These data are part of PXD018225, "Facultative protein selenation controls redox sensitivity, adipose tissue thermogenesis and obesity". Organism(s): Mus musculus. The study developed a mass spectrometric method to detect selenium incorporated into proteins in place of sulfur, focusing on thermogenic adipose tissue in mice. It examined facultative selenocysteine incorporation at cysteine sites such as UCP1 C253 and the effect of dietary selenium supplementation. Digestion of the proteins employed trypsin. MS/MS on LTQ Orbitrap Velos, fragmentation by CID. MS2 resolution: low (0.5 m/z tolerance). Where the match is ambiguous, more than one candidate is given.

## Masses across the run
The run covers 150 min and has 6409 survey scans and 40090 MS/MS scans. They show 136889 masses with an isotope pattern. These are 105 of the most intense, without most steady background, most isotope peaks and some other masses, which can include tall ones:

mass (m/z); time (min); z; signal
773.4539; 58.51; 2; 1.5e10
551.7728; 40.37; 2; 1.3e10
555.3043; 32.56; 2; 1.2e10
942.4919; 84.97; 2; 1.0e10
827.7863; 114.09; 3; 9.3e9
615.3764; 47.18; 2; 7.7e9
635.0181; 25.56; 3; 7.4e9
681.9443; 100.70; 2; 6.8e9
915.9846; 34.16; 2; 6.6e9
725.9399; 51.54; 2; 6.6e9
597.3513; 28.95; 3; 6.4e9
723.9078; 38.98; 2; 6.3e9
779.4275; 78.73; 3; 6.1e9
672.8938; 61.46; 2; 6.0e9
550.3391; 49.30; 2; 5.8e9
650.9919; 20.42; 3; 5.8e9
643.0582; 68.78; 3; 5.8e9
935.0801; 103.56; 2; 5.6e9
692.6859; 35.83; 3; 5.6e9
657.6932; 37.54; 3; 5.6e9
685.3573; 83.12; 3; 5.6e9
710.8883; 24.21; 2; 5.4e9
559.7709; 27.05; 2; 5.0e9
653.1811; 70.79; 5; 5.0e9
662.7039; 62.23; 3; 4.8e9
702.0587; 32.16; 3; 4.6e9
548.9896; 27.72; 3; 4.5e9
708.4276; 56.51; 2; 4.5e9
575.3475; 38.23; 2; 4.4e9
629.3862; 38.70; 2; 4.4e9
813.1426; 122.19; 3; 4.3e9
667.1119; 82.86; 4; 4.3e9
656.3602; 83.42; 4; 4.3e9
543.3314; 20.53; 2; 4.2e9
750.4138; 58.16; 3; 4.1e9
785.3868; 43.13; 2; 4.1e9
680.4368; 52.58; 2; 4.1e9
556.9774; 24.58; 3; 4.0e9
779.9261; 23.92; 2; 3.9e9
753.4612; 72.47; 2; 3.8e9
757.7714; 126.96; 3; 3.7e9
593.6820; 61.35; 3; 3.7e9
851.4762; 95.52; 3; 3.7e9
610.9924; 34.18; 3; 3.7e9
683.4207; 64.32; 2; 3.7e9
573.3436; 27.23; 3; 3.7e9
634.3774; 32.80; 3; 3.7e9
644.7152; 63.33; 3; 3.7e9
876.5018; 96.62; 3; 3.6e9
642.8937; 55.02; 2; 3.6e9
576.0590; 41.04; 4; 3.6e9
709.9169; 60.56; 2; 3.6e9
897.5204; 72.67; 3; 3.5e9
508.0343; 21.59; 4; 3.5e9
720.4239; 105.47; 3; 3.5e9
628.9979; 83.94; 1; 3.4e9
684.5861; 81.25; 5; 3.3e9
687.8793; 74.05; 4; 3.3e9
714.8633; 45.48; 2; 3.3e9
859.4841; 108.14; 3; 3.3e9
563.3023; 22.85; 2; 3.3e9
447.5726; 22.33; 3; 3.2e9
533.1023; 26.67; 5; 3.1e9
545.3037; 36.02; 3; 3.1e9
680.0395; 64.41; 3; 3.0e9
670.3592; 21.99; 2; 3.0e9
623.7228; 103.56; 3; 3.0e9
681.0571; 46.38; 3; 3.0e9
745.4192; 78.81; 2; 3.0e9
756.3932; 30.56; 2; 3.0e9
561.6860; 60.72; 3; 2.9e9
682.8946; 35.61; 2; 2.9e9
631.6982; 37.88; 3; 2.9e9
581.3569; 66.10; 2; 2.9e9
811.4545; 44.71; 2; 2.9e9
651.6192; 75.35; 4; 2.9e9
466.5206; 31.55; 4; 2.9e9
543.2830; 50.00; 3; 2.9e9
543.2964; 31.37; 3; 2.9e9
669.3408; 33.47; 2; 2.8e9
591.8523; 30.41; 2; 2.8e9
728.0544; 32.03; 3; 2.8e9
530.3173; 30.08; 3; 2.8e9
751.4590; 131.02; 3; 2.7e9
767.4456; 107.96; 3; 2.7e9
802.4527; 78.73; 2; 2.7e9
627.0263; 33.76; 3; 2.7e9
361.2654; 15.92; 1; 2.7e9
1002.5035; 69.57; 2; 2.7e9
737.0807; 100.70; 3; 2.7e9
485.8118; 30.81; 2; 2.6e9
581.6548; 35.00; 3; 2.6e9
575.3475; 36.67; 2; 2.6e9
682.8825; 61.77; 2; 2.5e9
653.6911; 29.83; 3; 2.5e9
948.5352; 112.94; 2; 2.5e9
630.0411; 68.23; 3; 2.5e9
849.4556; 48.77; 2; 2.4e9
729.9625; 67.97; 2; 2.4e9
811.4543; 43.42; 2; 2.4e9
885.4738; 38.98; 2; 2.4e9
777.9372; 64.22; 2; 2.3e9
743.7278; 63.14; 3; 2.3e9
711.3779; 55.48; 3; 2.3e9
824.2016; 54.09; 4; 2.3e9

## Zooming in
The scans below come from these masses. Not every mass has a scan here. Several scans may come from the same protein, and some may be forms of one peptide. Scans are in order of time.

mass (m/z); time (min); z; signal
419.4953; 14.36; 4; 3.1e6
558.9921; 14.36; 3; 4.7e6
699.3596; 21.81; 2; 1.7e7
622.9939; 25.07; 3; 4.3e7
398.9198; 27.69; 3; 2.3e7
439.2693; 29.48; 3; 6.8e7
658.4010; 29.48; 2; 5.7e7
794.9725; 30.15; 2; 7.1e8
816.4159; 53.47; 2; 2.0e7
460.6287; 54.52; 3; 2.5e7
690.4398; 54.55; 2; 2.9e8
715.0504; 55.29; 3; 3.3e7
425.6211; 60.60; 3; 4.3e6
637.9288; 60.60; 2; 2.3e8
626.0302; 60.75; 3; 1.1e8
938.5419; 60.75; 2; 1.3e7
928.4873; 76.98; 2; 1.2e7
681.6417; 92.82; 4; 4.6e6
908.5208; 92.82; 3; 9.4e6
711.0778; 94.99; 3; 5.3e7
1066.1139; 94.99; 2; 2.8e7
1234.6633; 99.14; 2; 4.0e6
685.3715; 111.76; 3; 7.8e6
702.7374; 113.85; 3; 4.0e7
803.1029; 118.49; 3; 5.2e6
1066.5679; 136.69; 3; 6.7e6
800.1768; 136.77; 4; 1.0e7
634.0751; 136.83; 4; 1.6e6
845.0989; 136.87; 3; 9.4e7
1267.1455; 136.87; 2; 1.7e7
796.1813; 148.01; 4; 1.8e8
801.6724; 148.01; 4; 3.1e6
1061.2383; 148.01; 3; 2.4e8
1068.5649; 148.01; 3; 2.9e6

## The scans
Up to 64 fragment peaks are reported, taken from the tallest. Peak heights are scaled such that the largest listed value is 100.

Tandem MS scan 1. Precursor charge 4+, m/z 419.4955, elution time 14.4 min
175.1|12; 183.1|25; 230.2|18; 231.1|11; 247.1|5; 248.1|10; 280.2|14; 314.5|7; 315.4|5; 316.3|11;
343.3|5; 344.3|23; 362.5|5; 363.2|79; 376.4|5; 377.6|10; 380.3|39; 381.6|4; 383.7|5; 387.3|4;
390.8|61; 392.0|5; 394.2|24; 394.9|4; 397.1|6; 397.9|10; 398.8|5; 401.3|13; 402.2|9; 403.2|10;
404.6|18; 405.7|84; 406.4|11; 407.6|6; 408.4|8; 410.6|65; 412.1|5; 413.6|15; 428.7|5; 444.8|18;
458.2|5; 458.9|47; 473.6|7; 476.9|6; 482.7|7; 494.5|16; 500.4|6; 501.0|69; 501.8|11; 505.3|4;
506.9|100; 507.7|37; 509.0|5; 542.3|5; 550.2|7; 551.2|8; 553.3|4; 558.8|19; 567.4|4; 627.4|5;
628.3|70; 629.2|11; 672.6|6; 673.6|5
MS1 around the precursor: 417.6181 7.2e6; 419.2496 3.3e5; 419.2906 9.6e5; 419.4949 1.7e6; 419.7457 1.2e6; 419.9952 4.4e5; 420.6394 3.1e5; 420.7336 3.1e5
Peak labels: 175.1: y1, 403.2: y3, 280.2: y4^2, 380.3: y6^2, 444.8: y7^2, 394.2: b3^2, 458.9: b4^2, 494.5: b5^2, 558.8: b6^2
Call: (tmt)-AK(tmt)EEAERLDR
Confidence in the match: high, 85%
Could also be: other, very low, 15%
Protein: Radixin (Rdx, P26043)

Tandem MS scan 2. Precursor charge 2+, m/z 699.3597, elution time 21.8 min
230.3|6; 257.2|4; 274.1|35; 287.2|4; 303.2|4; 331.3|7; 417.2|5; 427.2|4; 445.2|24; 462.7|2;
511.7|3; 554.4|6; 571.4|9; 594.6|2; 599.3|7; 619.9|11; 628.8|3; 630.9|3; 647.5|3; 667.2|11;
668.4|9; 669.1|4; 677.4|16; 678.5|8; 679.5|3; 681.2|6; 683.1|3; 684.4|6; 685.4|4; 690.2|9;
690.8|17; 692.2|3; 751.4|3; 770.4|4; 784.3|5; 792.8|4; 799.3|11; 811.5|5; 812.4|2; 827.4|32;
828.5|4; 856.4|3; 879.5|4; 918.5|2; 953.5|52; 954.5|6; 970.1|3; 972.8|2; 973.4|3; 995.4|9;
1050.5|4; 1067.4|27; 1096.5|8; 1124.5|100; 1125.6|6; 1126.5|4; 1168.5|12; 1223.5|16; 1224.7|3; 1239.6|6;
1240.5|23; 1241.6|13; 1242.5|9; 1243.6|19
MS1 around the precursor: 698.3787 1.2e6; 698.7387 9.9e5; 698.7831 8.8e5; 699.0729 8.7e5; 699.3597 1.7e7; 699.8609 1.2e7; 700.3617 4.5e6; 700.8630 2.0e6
Peak labels: 274.1: y2, 571.4: y5, 799.3: y6, 856.4: y7, 953.5: y8, 1067.4: y9, 331.3: b1, 445.2: b2, 599.3: b4, 827.4: b5, 995.4: b7, 1124.5: b8, 1223.5: b9, 257.2: y2-17, 1050.5: y9-17, 427.2: b2-18, 303.2: a1, 417.2: a2, 1096.5: a8, 690.2: precursor-18^2, 828.5: b5 13C, 954.5: y8 13C, 1125.6: b8 13C, 1224.7: b9 13C
Call: (tmt)-TNPGC(nem)PAEVR
Confidence in the match: very high, 99%
Protein: RNA polymerase-associated protein CTR9 homolog (Ctr9, Q62018)

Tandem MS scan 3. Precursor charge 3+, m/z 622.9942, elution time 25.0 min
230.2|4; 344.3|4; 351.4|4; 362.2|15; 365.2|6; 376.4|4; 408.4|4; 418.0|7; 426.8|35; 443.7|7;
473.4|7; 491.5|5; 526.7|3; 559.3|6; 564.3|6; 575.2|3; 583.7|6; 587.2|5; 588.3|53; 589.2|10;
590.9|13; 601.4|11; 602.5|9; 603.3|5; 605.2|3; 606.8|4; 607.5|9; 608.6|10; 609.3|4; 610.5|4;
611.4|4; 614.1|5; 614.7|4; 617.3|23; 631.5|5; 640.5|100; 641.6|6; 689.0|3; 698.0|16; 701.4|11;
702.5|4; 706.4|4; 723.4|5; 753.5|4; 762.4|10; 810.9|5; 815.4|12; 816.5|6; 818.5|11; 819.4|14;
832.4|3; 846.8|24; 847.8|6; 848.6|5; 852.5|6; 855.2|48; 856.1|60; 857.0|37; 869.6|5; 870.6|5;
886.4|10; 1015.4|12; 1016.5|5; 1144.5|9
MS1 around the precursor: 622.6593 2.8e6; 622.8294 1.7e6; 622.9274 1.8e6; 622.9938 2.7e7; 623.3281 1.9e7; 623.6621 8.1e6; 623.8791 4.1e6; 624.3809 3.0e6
Peak labels: 473.4: y4, 588.3: y5, 815.4: y7, 1144.5: y10, 601.4: y11^2, 856.1: y15^2, 723.4: b6, 362.2: b6^2, 640.5: b11^2, 698.0: b12^2, 818.5: b14^2, 846.8: b15^2 or y15-18^2, 617.3: precursor-18^3, 589.2: y5 13C, 816.5: y7 13C
Call: RDRTHGSEIINDLQGR
Confidence in the match: high, 95%
Protein: Rho-associated protein kinase 2 (Rock2, P70336)

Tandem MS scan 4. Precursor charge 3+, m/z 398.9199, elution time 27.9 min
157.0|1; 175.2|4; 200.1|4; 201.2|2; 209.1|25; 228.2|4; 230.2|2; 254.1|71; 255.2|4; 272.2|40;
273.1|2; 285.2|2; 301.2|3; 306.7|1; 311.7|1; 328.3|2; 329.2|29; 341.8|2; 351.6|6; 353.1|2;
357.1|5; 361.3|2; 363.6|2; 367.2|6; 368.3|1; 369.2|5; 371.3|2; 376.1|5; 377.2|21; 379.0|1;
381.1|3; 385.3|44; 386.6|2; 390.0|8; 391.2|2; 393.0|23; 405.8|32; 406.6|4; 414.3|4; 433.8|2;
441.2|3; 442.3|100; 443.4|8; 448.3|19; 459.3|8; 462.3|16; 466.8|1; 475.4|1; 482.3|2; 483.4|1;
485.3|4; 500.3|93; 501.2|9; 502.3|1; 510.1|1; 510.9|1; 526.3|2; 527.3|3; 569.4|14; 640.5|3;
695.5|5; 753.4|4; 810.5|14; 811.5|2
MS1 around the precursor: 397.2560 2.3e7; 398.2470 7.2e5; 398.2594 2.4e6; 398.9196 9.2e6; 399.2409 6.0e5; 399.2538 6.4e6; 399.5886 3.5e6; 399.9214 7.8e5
Peak labels: 175.2: y1, 272.2: y2, 385.3: y3, 442.3: y4, 695.5: y6, 500.3: b2, 753.4: b4, 377.2: b4^2, 810.5: b5, 405.8: b5^2, 462.3: b6^2, 254.1: y2-18, 367.2: y3-18, 393.0: precursor-18^3, 368.3: y3-18 13C, 443.4: y4 13C, 501.2: b2 13C, 811.5: b5 13C
Call: (tmt)-NRRPGLPR
Confidence in the match: very high, 99%
Protein: Guanine nucleotide-binding protein G(s) subunit alpha isoforms XLas (Gnas, Q6R0H7)

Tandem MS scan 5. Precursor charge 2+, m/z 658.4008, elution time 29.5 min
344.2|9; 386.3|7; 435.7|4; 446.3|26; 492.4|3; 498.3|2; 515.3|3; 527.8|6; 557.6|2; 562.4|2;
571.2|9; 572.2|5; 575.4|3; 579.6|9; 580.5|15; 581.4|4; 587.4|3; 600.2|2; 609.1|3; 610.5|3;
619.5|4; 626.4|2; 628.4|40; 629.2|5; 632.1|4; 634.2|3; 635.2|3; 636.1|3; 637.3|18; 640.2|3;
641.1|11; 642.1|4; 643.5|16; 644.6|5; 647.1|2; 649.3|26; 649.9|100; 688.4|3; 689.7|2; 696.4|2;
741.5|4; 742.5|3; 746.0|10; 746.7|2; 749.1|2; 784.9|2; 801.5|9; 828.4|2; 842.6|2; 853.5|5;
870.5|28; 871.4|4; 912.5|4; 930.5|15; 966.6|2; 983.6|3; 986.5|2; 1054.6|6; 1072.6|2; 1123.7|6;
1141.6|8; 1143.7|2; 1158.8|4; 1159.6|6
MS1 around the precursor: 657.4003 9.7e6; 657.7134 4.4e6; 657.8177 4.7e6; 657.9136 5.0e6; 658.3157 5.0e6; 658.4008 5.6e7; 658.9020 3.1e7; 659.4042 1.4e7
Peak labels: 446.3: y4, 575.4: y5, 688.4: y6, 801.5: y7, 930.5: y8, 386.3: b1, 515.3: b2, 628.4: b3, 741.5: b4, 870.5: b5, 983.6: b6, 1054.6: b7, 1141.6: b8, 912.5: y8-18, 498.3: b2-17, 853.5: b5-17, 966.6: b6-17, 1123.7: b8-18, 842.6: a5, 649.3: precursor-18^2, 871.4: b5 13C
Call: (tmt)-RELLELASR
Confidence in the match: very high, 99%
Protein: Vigilin (Hdlbp, Q8VDJ3)

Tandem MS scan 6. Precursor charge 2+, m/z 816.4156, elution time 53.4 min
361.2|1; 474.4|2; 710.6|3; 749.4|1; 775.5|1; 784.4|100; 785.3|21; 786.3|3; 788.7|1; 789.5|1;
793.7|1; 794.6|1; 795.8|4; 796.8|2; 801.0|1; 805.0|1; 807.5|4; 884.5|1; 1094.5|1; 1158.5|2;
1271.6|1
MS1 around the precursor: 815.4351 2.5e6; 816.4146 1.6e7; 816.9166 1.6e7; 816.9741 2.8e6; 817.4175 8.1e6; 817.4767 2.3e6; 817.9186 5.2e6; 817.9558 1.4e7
Peak labels: 1158.5: y10, 361.2: b1, 474.4: b2, 749.4: b5, 807.5: precursor-18^2
Call: (tmt)-MISGMYM(ox)GELVR
Confidence in the match: moderate, 80%
Could also be: (tmt)-MISGM(ox)YMGELVR, very low, 10%
Too few site-determining ions to place the modification firmly.
Protein: Hexokinase-2 (Hk2, O08528)

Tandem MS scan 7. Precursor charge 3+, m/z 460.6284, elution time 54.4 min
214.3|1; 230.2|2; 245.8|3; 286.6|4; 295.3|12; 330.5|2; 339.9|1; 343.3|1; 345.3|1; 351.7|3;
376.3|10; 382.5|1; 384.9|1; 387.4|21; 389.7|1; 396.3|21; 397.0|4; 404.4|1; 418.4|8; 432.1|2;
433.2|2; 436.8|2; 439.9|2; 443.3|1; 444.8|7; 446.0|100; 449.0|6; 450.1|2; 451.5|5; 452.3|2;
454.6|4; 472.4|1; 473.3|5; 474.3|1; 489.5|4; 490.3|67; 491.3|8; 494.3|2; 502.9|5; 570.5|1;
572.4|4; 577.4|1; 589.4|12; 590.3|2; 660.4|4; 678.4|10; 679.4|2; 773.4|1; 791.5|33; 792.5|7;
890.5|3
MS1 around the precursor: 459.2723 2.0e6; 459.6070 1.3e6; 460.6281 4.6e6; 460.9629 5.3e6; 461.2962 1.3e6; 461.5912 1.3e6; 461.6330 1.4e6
Peak labels: 376.3: y1, 489.5: y2, 791.5: y6, 396.3: y6^2, 890.5: y7, 446.0: y7^2, 490.3: b2, 589.4: b3, 295.3: b3^2, 502.9: b8^2, 387.4: y6-18^2, 436.8: y7-18^2, 491.3: b2 13C, 590.3: b3 13C, 792.5: y6 13C
Call: (tmt)-LFVTSGGLK(tmt)
Confidence in the match: high, 85%
Could also be: (tmt)-ALYTLVNK(tmt), very low, 10%
Different peptides fit this precursor.
Protein: Sperm-associated antigen 6 (Spag6, Q9JLI7)

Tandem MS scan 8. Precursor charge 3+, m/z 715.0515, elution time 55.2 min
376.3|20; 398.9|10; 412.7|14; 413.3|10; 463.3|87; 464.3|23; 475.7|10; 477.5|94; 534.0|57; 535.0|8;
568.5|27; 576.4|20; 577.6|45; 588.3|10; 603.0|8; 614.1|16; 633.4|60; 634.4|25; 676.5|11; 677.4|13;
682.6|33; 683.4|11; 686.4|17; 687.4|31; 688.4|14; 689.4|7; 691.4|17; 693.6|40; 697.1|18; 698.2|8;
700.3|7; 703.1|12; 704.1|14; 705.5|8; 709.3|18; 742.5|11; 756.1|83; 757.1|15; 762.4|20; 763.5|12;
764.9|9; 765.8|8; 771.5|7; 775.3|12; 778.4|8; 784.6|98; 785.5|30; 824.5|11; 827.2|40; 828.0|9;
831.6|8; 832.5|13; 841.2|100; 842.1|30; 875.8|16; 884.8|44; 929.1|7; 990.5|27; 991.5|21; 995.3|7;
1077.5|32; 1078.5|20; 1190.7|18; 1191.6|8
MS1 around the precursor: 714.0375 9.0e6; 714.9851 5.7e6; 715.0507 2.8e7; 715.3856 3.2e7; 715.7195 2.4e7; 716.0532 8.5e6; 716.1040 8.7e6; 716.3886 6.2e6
Peak labels: 376.3: y1, 463.3: y2, 576.4: y3, 633.4: y4, 762.4: y5, 990.5: y6, 1077.5: y7, 1190.7: y8, 778.4: y11^2, 588.3: b3, 687.4: b4, 824.5: b5, 412.7: b5^2, 477.5: b6^2, 534.0: b7^2, 577.6: b8^2, 691.4: b9^2, 756.1: b10^2, 784.6: b11^2, 841.2: b12^2, 884.8: b13^2, 568.5: b8-18^2, 682.6: b9-18^2, 775.3: b11-18^2, 709.3: precursor-18^3, 464.3: y2 13C, 634.4: y4 13C, 688.4: b4 13C, 763.5: y5 13C, 991.5: y6 13C, 1078.5: y7 13C, 1191.6: y8 13C
Call: (tmt)-MVQVHELSC(nem)EGISK(tmt)
Confidence in the match: very high, 99%
Protein: Protein transport protein Sec23B (Sec23b, Q9D662)

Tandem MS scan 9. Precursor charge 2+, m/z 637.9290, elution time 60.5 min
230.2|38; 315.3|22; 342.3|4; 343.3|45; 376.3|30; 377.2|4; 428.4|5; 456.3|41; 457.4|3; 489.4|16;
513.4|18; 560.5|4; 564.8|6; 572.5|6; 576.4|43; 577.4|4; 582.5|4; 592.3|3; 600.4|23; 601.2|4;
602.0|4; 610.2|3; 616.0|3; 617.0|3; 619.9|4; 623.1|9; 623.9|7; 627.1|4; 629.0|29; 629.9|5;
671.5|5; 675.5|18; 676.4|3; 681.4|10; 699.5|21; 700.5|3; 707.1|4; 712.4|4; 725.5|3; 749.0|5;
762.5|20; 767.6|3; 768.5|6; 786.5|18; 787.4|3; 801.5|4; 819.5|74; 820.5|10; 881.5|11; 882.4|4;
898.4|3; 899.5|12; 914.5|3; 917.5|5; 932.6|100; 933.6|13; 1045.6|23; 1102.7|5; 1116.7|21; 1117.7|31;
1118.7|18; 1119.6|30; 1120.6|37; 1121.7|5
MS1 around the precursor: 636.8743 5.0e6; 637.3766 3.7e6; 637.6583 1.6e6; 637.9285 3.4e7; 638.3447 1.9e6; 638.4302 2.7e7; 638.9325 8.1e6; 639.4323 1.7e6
Peak labels: 376.3: y1, 489.4: y2, 576.4: y3, 675.5: y4, 762.5: y5, 819.5: y6, 932.6: y7, 343.3: b1, 456.3: b2, 513.4: b3, 600.4: b4, 699.5: b5, 786.5: b6, 899.5: b7, 801.5: y6-18, 914.5: y7-18, 582.5: b4-18, 681.4: b5-18, 768.5: b6-18, 881.5: b7-18, 315.3: a1, 428.4: a2, 572.5: a4, 671.5: a5, 629.0: precursor-18^2, 377.2: y1 13C, 457.4: b2 13C, 577.4: y3 13C, 676.4: y4 13C, 700.5: b5 13C, 787.4: b6 13C, 820.5: y6 13C, 882.4: b7-18 13C, 933.6: y7 13C
Call: (tmt)-ILGSVSLK(tmt)
Confidence in the match: very high, 99%
Protein: Peroxisomal biogenesis factor 3 (Pex3, Q9QXY9)

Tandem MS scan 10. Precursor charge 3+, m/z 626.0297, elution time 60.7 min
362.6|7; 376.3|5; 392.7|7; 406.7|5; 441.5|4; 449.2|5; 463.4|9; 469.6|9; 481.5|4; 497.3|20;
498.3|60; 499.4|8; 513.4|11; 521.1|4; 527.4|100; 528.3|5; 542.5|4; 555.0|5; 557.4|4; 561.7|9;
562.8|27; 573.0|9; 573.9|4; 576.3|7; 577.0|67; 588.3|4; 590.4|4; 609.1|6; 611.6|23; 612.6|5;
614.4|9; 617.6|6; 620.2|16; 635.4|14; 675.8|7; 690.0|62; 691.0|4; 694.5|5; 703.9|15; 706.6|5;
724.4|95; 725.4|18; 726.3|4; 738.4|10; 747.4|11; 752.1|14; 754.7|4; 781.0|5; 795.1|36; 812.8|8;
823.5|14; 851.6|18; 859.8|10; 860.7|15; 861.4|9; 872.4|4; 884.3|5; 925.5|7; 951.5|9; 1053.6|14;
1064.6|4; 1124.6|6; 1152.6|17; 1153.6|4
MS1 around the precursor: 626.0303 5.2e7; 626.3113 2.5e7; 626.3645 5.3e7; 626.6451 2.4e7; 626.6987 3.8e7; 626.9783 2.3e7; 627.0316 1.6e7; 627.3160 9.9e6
Peak labels: 498.3: y4, 724.4: y6, 362.6: y6^2, 823.5: y7, 951.5: y8, 1064.6: y9, 406.7: b4^2, 925.5: b5, 463.4: b5^2, 1053.6: b6, 527.4: b6^2, 1152.6: b7, 577.0: b7^2, 690.0: b9^2, 738.4: b10^2, 795.1: b11^2, 851.6: b12^2, 620.2: precursor-18^3, 499.4: y4 13C, 725.4: y6 13C, 1153.6: b7 13C
Call: (tmt)-RPC(nem)TIQVPEPILR
Confidence in the match: very high, 99%
Protein: ATP-dependent RNA helicase DHX30 (Dhx30, Q99PU8)

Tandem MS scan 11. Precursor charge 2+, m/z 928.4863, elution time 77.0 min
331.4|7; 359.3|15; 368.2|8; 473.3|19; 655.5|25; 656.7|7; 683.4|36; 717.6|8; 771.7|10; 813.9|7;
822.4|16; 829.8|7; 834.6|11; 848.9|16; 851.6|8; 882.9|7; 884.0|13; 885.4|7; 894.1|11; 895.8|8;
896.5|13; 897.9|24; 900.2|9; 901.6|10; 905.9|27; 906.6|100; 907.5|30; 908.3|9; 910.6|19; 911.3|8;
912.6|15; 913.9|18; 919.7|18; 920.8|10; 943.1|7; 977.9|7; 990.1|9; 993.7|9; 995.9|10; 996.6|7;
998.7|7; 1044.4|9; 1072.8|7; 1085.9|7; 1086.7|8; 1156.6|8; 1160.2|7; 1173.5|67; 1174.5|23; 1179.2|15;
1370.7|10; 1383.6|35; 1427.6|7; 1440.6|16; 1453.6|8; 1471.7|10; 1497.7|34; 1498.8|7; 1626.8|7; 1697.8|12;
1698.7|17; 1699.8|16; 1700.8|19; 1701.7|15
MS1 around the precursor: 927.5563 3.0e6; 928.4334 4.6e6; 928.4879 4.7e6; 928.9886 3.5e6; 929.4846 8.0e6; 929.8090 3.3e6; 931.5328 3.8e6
Peak labels: 1173.5: y9, 1383.6: y11, 1440.6: y12, 1497.7: y13, 359.3: b1, 473.3: b3, 683.4: b5, 1370.7: b10, 1471.7: b11, 368.2: y3-17, 1156.6: y9-17, 1453.6: b11-18, 331.4: a1, 655.5: a5, 919.7: precursor-18^2, 1174.5: y9 13C, 1498.8: y13 13C
Call: (tmt)-EGGPLPNC(nem)FTTPLR
Confidence in the match: very high, 99%
Protein: A-kinase anchor protein 10, mitochondrial (Akap10, O88845)

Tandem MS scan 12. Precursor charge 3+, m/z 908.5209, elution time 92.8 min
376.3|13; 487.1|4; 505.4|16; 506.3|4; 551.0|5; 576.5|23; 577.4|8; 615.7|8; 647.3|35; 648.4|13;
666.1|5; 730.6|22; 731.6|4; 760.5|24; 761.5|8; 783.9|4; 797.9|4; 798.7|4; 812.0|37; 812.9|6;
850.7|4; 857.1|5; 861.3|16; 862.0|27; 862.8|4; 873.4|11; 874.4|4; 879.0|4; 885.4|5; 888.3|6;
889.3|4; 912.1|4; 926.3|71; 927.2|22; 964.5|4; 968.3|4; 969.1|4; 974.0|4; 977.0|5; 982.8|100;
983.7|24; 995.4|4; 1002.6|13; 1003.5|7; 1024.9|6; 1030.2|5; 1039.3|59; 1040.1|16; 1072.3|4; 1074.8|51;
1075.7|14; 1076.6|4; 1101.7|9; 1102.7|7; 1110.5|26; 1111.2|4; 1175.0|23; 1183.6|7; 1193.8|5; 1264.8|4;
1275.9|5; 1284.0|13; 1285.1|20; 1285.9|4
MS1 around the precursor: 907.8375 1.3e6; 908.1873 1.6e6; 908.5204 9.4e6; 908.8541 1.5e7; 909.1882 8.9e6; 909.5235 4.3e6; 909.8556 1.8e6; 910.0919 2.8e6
Peak labels: 376.3: y1, 505.4: y2, 576.5: y3, 647.3: y4, 760.5: y5, 873.4: y6, 1002.6: y7, 1101.7: y8, 1264.8: y9, 615.7: b7^2, 730.6: b9^2, 812.0: b10^2, 862.0: b11^2, 926.3: b12^2, 982.8: b13^2, 1039.3: b14^2, 1074.8: b15^2, 1110.5: b16^2, 1175.0: b17^2, 506.3: y2 13C, 577.4: y3 13C, 648.4: y4 13C, 761.5: y5 13C, 874.4: y6 13C, 1003.5: y7 13C, 1102.7: y8 13C
Call: (tmt)-EAAIK(tmt)EETEYVELLAAEK(tmt)
Confidence in the match: very high, 99%
Protein: Transmembrane and coiled-coil domain-containing protein 3 (Tmco3, Q8BH01)

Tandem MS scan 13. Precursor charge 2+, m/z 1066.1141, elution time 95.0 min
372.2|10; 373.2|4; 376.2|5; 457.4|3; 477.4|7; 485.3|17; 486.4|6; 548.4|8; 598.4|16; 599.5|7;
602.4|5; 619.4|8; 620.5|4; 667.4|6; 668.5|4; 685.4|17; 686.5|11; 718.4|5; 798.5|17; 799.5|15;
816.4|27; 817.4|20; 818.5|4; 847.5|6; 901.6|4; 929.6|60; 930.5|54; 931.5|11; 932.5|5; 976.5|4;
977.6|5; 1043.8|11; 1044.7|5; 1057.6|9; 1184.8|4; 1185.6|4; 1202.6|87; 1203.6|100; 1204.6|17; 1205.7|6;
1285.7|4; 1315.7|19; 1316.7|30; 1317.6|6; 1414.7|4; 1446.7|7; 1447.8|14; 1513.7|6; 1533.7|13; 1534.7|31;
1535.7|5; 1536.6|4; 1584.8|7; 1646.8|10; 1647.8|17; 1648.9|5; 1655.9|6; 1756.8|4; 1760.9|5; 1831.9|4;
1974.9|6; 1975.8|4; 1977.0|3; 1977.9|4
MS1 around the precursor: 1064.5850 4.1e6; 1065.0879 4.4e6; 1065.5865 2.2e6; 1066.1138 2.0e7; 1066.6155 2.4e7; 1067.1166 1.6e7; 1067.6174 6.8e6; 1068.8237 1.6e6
Peak labels: 376.2: y1, 477.4: y2, 548.4: y3, 619.4: y4, 718.4: y5, 847.5: y6, 976.5: y7, 1202.6: y9, 1315.7: y10, 1446.7: y11, 1533.7: y12, 1646.8: y13, 372.2: b2, 485.3: b3, 598.4: b4, 685.4: b5, 816.4: b6, 929.6: b7, 1185.6: y9-17, 667.4: b5-18, 798.5: b6-18, 457.4: a3, 901.6: a7, 373.2: b2 13C, 486.4: b3 13C, 599.5: b4 13C, 620.5: y4 13C
Call: (tmt)-AAILSMLPEEEVAATK(tmt)
Confidence in the match: very high, 99%
Protein: Tetratricopeptide repeat protein 39B (Ttc39b, Q8BYY4)

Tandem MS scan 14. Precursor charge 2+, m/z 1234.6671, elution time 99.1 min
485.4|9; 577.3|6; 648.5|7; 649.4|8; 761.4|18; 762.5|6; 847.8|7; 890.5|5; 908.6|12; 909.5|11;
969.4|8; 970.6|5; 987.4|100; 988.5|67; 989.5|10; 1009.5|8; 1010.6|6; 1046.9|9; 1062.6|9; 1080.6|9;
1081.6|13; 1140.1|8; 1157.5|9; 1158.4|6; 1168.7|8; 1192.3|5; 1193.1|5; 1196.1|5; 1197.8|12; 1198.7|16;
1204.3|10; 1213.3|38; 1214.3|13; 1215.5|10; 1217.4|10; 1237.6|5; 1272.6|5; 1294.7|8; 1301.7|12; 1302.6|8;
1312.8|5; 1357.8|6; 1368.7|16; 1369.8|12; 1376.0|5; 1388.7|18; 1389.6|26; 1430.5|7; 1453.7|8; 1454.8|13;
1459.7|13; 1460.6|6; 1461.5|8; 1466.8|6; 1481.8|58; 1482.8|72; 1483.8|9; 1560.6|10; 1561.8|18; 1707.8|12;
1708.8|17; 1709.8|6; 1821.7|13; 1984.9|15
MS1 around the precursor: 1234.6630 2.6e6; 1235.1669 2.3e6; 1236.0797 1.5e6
Peak labels: 577.3: y5, 987.4: y9, 1157.5: y11, 1301.7: y13, 1388.7: y14, 1459.7: y15, 1560.6: y16, 1707.8: y17, 485.4: b3, 648.5: b4, 761.4: b5, 908.6: b6, 1009.5: b7, 1080.6: b8, 1368.7: b12, 1481.8: b13, 969.4: y9-18, 1062.6: b8-18, 1237.6: b10-17, 1294.7: b11-17, 762.5: b5 13C, 988.5: y9 13C, 1010.6: b7 13C, 1158.4: y11 13C, 1302.6: y13 13C, 1369.8: b12 13C, 1460.6: y15 13C
Call: (tmt)-VGVYLFTASSGGLPPSEVTMAR
Confidence in the match: very high, 99%
Protein: Steryl-sulfatase (Sts, P50427)

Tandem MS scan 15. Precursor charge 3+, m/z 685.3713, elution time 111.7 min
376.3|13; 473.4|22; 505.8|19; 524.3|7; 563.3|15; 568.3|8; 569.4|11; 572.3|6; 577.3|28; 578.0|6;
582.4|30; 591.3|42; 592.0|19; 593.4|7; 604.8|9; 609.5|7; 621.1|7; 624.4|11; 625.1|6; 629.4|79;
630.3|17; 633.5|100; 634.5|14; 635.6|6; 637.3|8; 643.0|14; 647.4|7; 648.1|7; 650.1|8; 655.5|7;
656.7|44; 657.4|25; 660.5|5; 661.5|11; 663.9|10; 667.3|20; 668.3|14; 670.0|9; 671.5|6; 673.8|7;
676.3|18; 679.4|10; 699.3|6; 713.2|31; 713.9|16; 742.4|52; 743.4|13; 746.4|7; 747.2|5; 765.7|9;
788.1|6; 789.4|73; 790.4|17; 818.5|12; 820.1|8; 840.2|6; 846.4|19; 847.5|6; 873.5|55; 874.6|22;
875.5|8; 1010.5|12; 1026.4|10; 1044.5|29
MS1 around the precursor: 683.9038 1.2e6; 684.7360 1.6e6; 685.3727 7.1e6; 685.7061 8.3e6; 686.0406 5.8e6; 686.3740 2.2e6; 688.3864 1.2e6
Peak labels: 629.4: y5, 742.4: y6, 873.5: y7, 1010.5: y8, 505.8: y8^2, 604.8: y10^2, 633.5: y11^2, 746.4: y13^2, 820.1: y14^2, 563.3: b2, 660.5: b3, 789.4: b4, 846.4: b5, 1044.5: b7, 591.3: b8^2, 656.7: b9^2, 713.2: b10^2, 818.5: b12^2, 624.4: y11-18^2, 582.4: b8-18^2, 679.4: precursor-18^3, 630.3: y5 13C, 743.4: y6 13C, 790.4: b4 13C, 847.5: b5 13C, 874.6: y7 13C
Call: (tmt)-WFPEGPTHMLPLLMR
Confidence in the match: very high, 99%
Protein: Proteasome activator complex subunit 4 (Psme4, Q5SSW2)

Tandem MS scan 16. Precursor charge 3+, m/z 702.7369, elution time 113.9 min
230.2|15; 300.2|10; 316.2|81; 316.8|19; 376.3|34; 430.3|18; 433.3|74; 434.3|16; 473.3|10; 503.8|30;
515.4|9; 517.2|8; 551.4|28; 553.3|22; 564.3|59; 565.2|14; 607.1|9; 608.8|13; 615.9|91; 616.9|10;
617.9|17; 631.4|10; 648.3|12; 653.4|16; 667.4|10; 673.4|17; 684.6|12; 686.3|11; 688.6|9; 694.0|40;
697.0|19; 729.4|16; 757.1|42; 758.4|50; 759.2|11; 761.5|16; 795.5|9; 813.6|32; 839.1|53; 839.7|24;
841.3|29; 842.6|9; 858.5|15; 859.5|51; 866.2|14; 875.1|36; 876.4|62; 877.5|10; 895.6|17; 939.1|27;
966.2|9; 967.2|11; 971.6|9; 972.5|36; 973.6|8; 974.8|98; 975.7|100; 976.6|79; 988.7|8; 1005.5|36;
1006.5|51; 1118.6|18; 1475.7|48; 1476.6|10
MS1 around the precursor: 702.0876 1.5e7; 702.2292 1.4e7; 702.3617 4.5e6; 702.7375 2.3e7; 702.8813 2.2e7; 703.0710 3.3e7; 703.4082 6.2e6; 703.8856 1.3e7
Peak labels: 376.3: y1, 631.4: y3, 316.2: y3^2, 988.7: y6, 551.4: y7^2, 615.9: y8^2, 673.4: y9^2, 795.5: y11^2, 839.1: y12^2, 895.6: y13^2, 430.3: b2, 517.2: b3, 648.3: b4, 761.5: b5, 876.4: b6, 1005.5: b7, 1118.6: b8, 1475.7: b11, 866.2: b13^2, 515.4: y2-17, 971.6: y6-17, 729.4: y4-17 or b11-18^2, 858.5: b6-18 or y5-17, 697.0: precursor-18^3, 877.5: b6 13C, 1476.6: b11 13C
Call: (tmt)-SLSMLDEILEDVRK(tmt)
Confidence in the match: very high, 99%
Protein: Transmembrane and coiled-coil domain-containing protein 3 (Tmco3, Q8BH01)

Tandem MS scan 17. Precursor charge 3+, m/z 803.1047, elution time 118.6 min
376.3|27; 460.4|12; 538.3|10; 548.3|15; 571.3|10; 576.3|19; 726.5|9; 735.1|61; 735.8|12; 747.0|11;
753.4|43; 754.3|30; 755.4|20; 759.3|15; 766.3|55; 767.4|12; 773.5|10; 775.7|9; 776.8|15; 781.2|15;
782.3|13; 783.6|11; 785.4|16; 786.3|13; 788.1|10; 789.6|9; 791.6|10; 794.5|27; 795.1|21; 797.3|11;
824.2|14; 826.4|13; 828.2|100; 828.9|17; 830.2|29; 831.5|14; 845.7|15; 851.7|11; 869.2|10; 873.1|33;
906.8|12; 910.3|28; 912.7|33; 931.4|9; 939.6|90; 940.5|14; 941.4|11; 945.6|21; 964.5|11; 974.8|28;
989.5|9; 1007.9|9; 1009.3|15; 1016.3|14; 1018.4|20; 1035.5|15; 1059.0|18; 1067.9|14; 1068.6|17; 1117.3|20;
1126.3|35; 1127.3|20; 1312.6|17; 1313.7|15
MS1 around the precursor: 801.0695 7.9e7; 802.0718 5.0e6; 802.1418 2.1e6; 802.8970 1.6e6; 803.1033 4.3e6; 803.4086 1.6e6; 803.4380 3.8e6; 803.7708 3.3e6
Peak labels: 460.4: y4, 831.5: y7, 989.5: y9, 1312.6: y12, 735.1: y13^2, 828.2: y15^2, 1016.3: y18^2, 939.6: b6, 548.3: b7^2, 845.7: b13^2, 910.3: b14^2, 974.8: b15^2, 1018.4: b16^2, 1067.9: b17^2, 1117.3: b18^2, 571.3: y5-18, 753.4: b4 or b11^2, 797.3: precursor-18^3, 940.5: b6 13C, 1313.7: y12 13C
Call: (tmt)-FNFDADRPLLSALEESVVR
Confidence in the match: very high, 99%
Protein: Nonsense-mediated mRNA decay factor SMG5 (Smg5, Q6ZPY2)

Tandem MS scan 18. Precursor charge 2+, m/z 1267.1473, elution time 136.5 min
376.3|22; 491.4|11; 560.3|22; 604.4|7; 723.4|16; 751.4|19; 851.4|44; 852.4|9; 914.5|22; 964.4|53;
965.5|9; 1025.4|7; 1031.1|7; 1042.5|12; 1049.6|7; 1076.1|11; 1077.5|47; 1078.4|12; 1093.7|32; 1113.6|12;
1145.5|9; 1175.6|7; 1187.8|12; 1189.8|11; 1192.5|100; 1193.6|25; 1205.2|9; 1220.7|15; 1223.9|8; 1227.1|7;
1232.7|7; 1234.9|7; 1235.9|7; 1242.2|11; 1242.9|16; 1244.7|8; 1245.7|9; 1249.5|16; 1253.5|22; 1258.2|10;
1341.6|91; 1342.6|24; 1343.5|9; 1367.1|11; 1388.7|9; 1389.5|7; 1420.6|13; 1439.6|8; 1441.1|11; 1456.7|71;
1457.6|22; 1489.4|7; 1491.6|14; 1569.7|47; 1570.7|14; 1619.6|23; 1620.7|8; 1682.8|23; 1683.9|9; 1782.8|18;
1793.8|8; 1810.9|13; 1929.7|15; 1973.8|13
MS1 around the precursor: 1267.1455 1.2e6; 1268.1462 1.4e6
Peak labels: 376.3: y1, 491.4: y2, 604.4: y3, 751.4: y4, 914.5: y5, 1042.5: y6, 1113.6: y7, 1341.6: y8, 1456.7: y9, 1569.7: y10, 1682.8: y11, 1810.9: y12, 1973.8: y13, 560.3: b3, 723.4: b4, 851.4: b5, 964.4: b6, 1077.5: b7, 1192.5: b8, 1420.6: b9, 1491.6: b10, 1619.6: b11, 1782.8: b12, 1929.7: b13, 1025.4: y6-17, 1439.6: y9-17, 1793.8: y12-17, 1175.6: b8-17, 1049.6: a7, 1258.2: precursor-18^2, 852.4: b5 13C, 965.5: b6 13C, 1078.4: b7 13C, 1193.6: b8 13C, 1342.6: y8 13C, 1457.6: y9 13C, 1570.7: y10 13C, 1620.7: b11 13C, 1683.9: y11 13C
Call: (tmt)-SNEYQLIDC(nem)AQYFLDK(tmt)
Confidence in the match: very high, 99%
Protein: Guanine nucleotide-binding protein G(s) subunit alpha isoforms XLas (Gnas, Q6R0H7)

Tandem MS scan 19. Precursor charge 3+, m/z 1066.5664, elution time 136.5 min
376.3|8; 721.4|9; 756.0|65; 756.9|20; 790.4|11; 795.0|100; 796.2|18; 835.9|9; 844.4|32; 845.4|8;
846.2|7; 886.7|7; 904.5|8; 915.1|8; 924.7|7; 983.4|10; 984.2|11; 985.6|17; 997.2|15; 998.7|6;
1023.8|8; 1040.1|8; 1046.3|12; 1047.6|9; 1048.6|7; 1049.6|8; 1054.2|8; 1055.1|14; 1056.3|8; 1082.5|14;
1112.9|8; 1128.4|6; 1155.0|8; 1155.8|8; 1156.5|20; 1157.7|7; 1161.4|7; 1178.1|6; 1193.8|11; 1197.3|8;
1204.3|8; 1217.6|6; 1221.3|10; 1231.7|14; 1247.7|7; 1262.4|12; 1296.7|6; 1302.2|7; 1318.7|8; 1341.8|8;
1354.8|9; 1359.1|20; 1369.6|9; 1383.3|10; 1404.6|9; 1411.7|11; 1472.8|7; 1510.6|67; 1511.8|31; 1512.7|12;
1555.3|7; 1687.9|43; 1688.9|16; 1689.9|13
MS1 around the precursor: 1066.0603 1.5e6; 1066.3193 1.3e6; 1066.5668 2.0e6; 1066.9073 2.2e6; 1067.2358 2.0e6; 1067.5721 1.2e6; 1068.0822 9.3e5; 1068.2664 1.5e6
Peak labels: 790.4: y6, 904.5: y7, 1217.6: y10, 1510.6: y13, 756.0: y13^2, 1156.5: y21^2, 886.7: b6, 985.6: b7, 795.0: b13^2, 1687.9: b14, 844.4: b14^2, 1511.8: y13 13C, 1688.9: b14 13C
Call: (tmt)-EAIETIVAAM(ox)SNLVPPVELANPENQFR
Confidence in the match: high, 90%
Protein: Guanine nucleotide-binding protein G(s) subunit alpha isoforms XLas (Gnas, Q6R0H7)

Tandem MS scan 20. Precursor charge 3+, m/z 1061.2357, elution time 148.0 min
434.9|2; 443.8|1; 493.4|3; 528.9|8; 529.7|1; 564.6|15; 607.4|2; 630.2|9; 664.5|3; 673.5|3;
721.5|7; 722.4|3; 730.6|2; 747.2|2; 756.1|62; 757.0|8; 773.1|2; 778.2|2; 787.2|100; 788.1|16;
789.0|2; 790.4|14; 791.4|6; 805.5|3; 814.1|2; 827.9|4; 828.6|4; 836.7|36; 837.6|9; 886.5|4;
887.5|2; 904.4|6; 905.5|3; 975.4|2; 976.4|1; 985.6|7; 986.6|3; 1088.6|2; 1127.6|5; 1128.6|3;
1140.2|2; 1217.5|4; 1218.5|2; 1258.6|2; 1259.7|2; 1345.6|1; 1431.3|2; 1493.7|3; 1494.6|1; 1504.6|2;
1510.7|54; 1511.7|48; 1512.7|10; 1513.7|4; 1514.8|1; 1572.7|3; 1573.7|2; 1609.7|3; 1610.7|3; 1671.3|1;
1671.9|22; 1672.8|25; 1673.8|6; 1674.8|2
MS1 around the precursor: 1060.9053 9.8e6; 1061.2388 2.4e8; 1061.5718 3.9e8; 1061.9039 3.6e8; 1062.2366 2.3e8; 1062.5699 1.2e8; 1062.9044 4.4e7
Relative to scan 19, this peptide measures about 15.99 Da lighter. The peaks in common include scan 19's b6, b7, y6, y7, y10, y13 and y13^2. Moved by the same mass, divided by the ion's charge: that scan's b13^2 to 787.2, b14 to 1671.9, b14^2 to 836.7.
Peak labels: 790.4: y6, 904.4: y7, 975.4: y8, 1088.6: y9, 1217.5: y10, 1510.7: y13, 756.1: y13^2, 1609.7: y14, 805.5: y14^2, 886.5: b6, 985.6: b7, 1127.6: b9, 564.6: b9^2, 1258.6: b10, 630.2: b10^2, 1572.7: b13, 787.2: b13^2, 1671.9: b14, 836.7: b14^2, 1493.7: y13-17, 791.4: y6 13C, 887.5: b6 13C, 905.5: y7 13C, 976.4: y8 13C, 986.6: b7 13C, 1128.6: b9 13C, 1218.5: y10 13C, 1259.7: b10 13C, 1494.6: y13-17 13C, 1511.7: y13 13C, 1573.7: b13 13C, 1610.7: y14 13C, 1672.8: b14 13C
Call: (tmt)-EAIETIVAAMSNLVPPVELANPENQFR
Confidence in the match: very high, 99%
Protein: Guanine nucleotide-binding protein G(s) subunit alpha isoforms XLas (Gnas, Q6R0H7)

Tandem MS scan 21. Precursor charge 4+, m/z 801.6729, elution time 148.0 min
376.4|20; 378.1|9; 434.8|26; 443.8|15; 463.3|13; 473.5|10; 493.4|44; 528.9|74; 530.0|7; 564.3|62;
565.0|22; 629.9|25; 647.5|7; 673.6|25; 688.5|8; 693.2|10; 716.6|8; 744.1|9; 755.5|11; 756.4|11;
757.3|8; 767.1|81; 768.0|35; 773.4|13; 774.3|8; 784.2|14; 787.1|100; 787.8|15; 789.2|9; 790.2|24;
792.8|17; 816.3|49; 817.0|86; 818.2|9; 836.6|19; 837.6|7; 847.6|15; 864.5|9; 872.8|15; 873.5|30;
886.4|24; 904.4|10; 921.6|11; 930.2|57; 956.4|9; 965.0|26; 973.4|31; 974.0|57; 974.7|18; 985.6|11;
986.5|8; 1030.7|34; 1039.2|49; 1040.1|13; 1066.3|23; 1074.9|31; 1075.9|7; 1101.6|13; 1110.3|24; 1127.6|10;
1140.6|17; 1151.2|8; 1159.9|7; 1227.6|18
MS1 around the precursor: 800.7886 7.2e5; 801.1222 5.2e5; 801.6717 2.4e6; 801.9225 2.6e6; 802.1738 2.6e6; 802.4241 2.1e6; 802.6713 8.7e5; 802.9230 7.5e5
Compared with scan 20, the neutral mass is about 21.98 Da heavier. The peaks in common include scan 20's b6, b7, b9, b13^2, b14^2, y6 and y7. Moved by the same mass, divided by the ion's charge: that scan's y13^2 to 767.1, y14^2 to 816.3.
Peak labels: 564.3: y4, 693.2: y5, 790.2: y6, 904.4: y7, 767.1: y13^2, 816.3: y14^2, 872.8: y15^2, 930.2: y16^2, 973.4: y17^2, 1039.2: y18^2, 1074.9: y19^2, 1110.3: y20^2, 1159.9: y21^2, 773.4: b5, 886.4: b6, 985.6: b7, 528.9: b8^2, 1127.6: b9, 787.1: b13^2, 836.6: b14^2, 774.3: b5 13C, 986.5: b7 13C
Call: (tmt)-EAIETIVAAMSNLVPPVELANPENQFR plus a sodium ion in place of a proton (+21.982 Da), site not determined
Confidence in the match: high, 90%
Protein: Guanine nucleotide-binding protein G(s) subunit alpha isoforms XLas (Gnas, Q6R0H7)

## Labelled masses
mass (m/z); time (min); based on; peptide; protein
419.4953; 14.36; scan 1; (tmt)-AK(tmt)EEAERLDR; Rdx
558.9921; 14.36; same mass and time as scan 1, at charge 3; (tmt)-AK(tmt)EEAERLDR; Rdx
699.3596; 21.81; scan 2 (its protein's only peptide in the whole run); (tmt)-TNPGC(nem)PAEVR; Ctr9 (rests on one peptide)
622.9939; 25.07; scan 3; RDRTHGSEIINDLQGR; Rock2
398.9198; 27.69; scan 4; (tmt)-NRRPGLPR; Gnas
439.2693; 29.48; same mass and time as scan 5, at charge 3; (tmt)-RELLELASR; Hdlbp
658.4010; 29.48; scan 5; (tmt)-RELLELASR; Hdlbp
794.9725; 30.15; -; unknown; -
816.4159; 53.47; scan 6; (tmt)-MISGMYM(ox)GELVR (site uncertain); Hk2
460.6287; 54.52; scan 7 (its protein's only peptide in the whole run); (tmt)-LFVTSGGLK(tmt); Spag6 (rests on one peptide)
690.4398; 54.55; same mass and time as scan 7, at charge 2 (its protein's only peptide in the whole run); (tmt)-LFVTSGGLK(tmt); Spag6 (rests on one peptide)
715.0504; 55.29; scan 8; (tmt)-MVQVHELSC(nem)EGISK(tmt); Sec23b
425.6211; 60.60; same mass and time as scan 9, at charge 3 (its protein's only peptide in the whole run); (tmt)-ILGSVSLK(tmt); Pex3 (rests on one peptide)
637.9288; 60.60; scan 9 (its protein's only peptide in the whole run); (tmt)-ILGSVSLK(tmt); Pex3 (rests on one peptide)
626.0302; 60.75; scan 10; (tmt)-RPC(nem)TIQVPEPILR; Dhx30
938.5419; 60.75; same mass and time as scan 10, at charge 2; (tmt)-RPC(nem)TIQVPEPILR; Dhx30
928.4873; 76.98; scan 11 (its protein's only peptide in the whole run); (tmt)-EGGPLPNC(nem)FTTPLR; Akap10 (rests on one peptide)
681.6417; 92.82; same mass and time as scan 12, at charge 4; (tmt)-EAAIK(tmt)EETEYVELLAAEK(tmt); Tmco3
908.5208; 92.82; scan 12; (tmt)-EAAIK(tmt)EETEYVELLAAEK(tmt); Tmco3
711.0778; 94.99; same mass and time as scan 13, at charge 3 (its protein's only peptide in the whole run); (tmt)-AAILSMLPEEEVAATK(tmt); Ttc39b (rests on one peptide)
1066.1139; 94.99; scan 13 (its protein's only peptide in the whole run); (tmt)-AAILSMLPEEEVAATK(tmt); Ttc39b (rests on one peptide)
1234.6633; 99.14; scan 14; (tmt)-VGVYLFTASSGGLPPSEVTMAR; Sts
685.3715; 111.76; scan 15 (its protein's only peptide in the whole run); (tmt)-WFPEGPTHMLPLLMR; Psme4 (rests on one peptide)
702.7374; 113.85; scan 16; (tmt)-SLSMLDEILEDVRK(tmt); Tmco3
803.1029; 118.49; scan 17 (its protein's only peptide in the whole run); (tmt)-FNFDADRPLLSALEESVVR; Smg5 (rests on one peptide)
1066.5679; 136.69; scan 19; (tmt)-EAIETIVAAM(ox)SNLVPPVELANPENQFR; Gnas
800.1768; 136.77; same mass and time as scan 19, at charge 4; (tmt)-EAIETIVAAM(ox)SNLVPPVELANPENQFR; Gnas
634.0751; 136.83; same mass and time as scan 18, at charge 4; (tmt)-SNEYQLIDC(nem)AQYFLDK(tmt); Gnas
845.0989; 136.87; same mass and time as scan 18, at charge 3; (tmt)-SNEYQLIDC(nem)AQYFLDK(tmt); Gnas
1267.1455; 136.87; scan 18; (tmt)-SNEYQLIDC(nem)AQYFLDK(tmt); Gnas
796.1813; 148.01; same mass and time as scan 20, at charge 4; (tmt)-EAIETIVAAMSNLVPPVELANPENQFR; Gnas
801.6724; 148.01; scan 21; (tmt)-EAIETIVAAMSNLVPPVELANPENQFR with a sodium ion in place of a proton (+21.982 Da) (unlocalised); Gnas
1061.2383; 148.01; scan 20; (tmt)-EAIETIVAAMSNLVPPVELANPENQFR; Gnas
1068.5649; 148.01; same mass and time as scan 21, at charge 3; (tmt)-EAIETIVAAMSNLVPPVELANPENQFR, carrying a sodium ion in place of a proton (+21.982 Da) at an undetermined site; Gnas

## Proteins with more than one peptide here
- Scans 4, 18, 19, 20 and 21: 3 peptides of Guanine nucleotide-binding protein G(s) subunit alpha isoforms XLas (Gnas, Q6R0H7). These scans cover residues 689-696, 840-866 and 905-920 of its 1133 residues.
- Scans 12 and 16: 2 peptides of Transmembrane and coiled-coil domain-containing protein 3 (Tmco3, Q8BH01). These scans cover residues 144-161 and 176-189 of its 678 residues.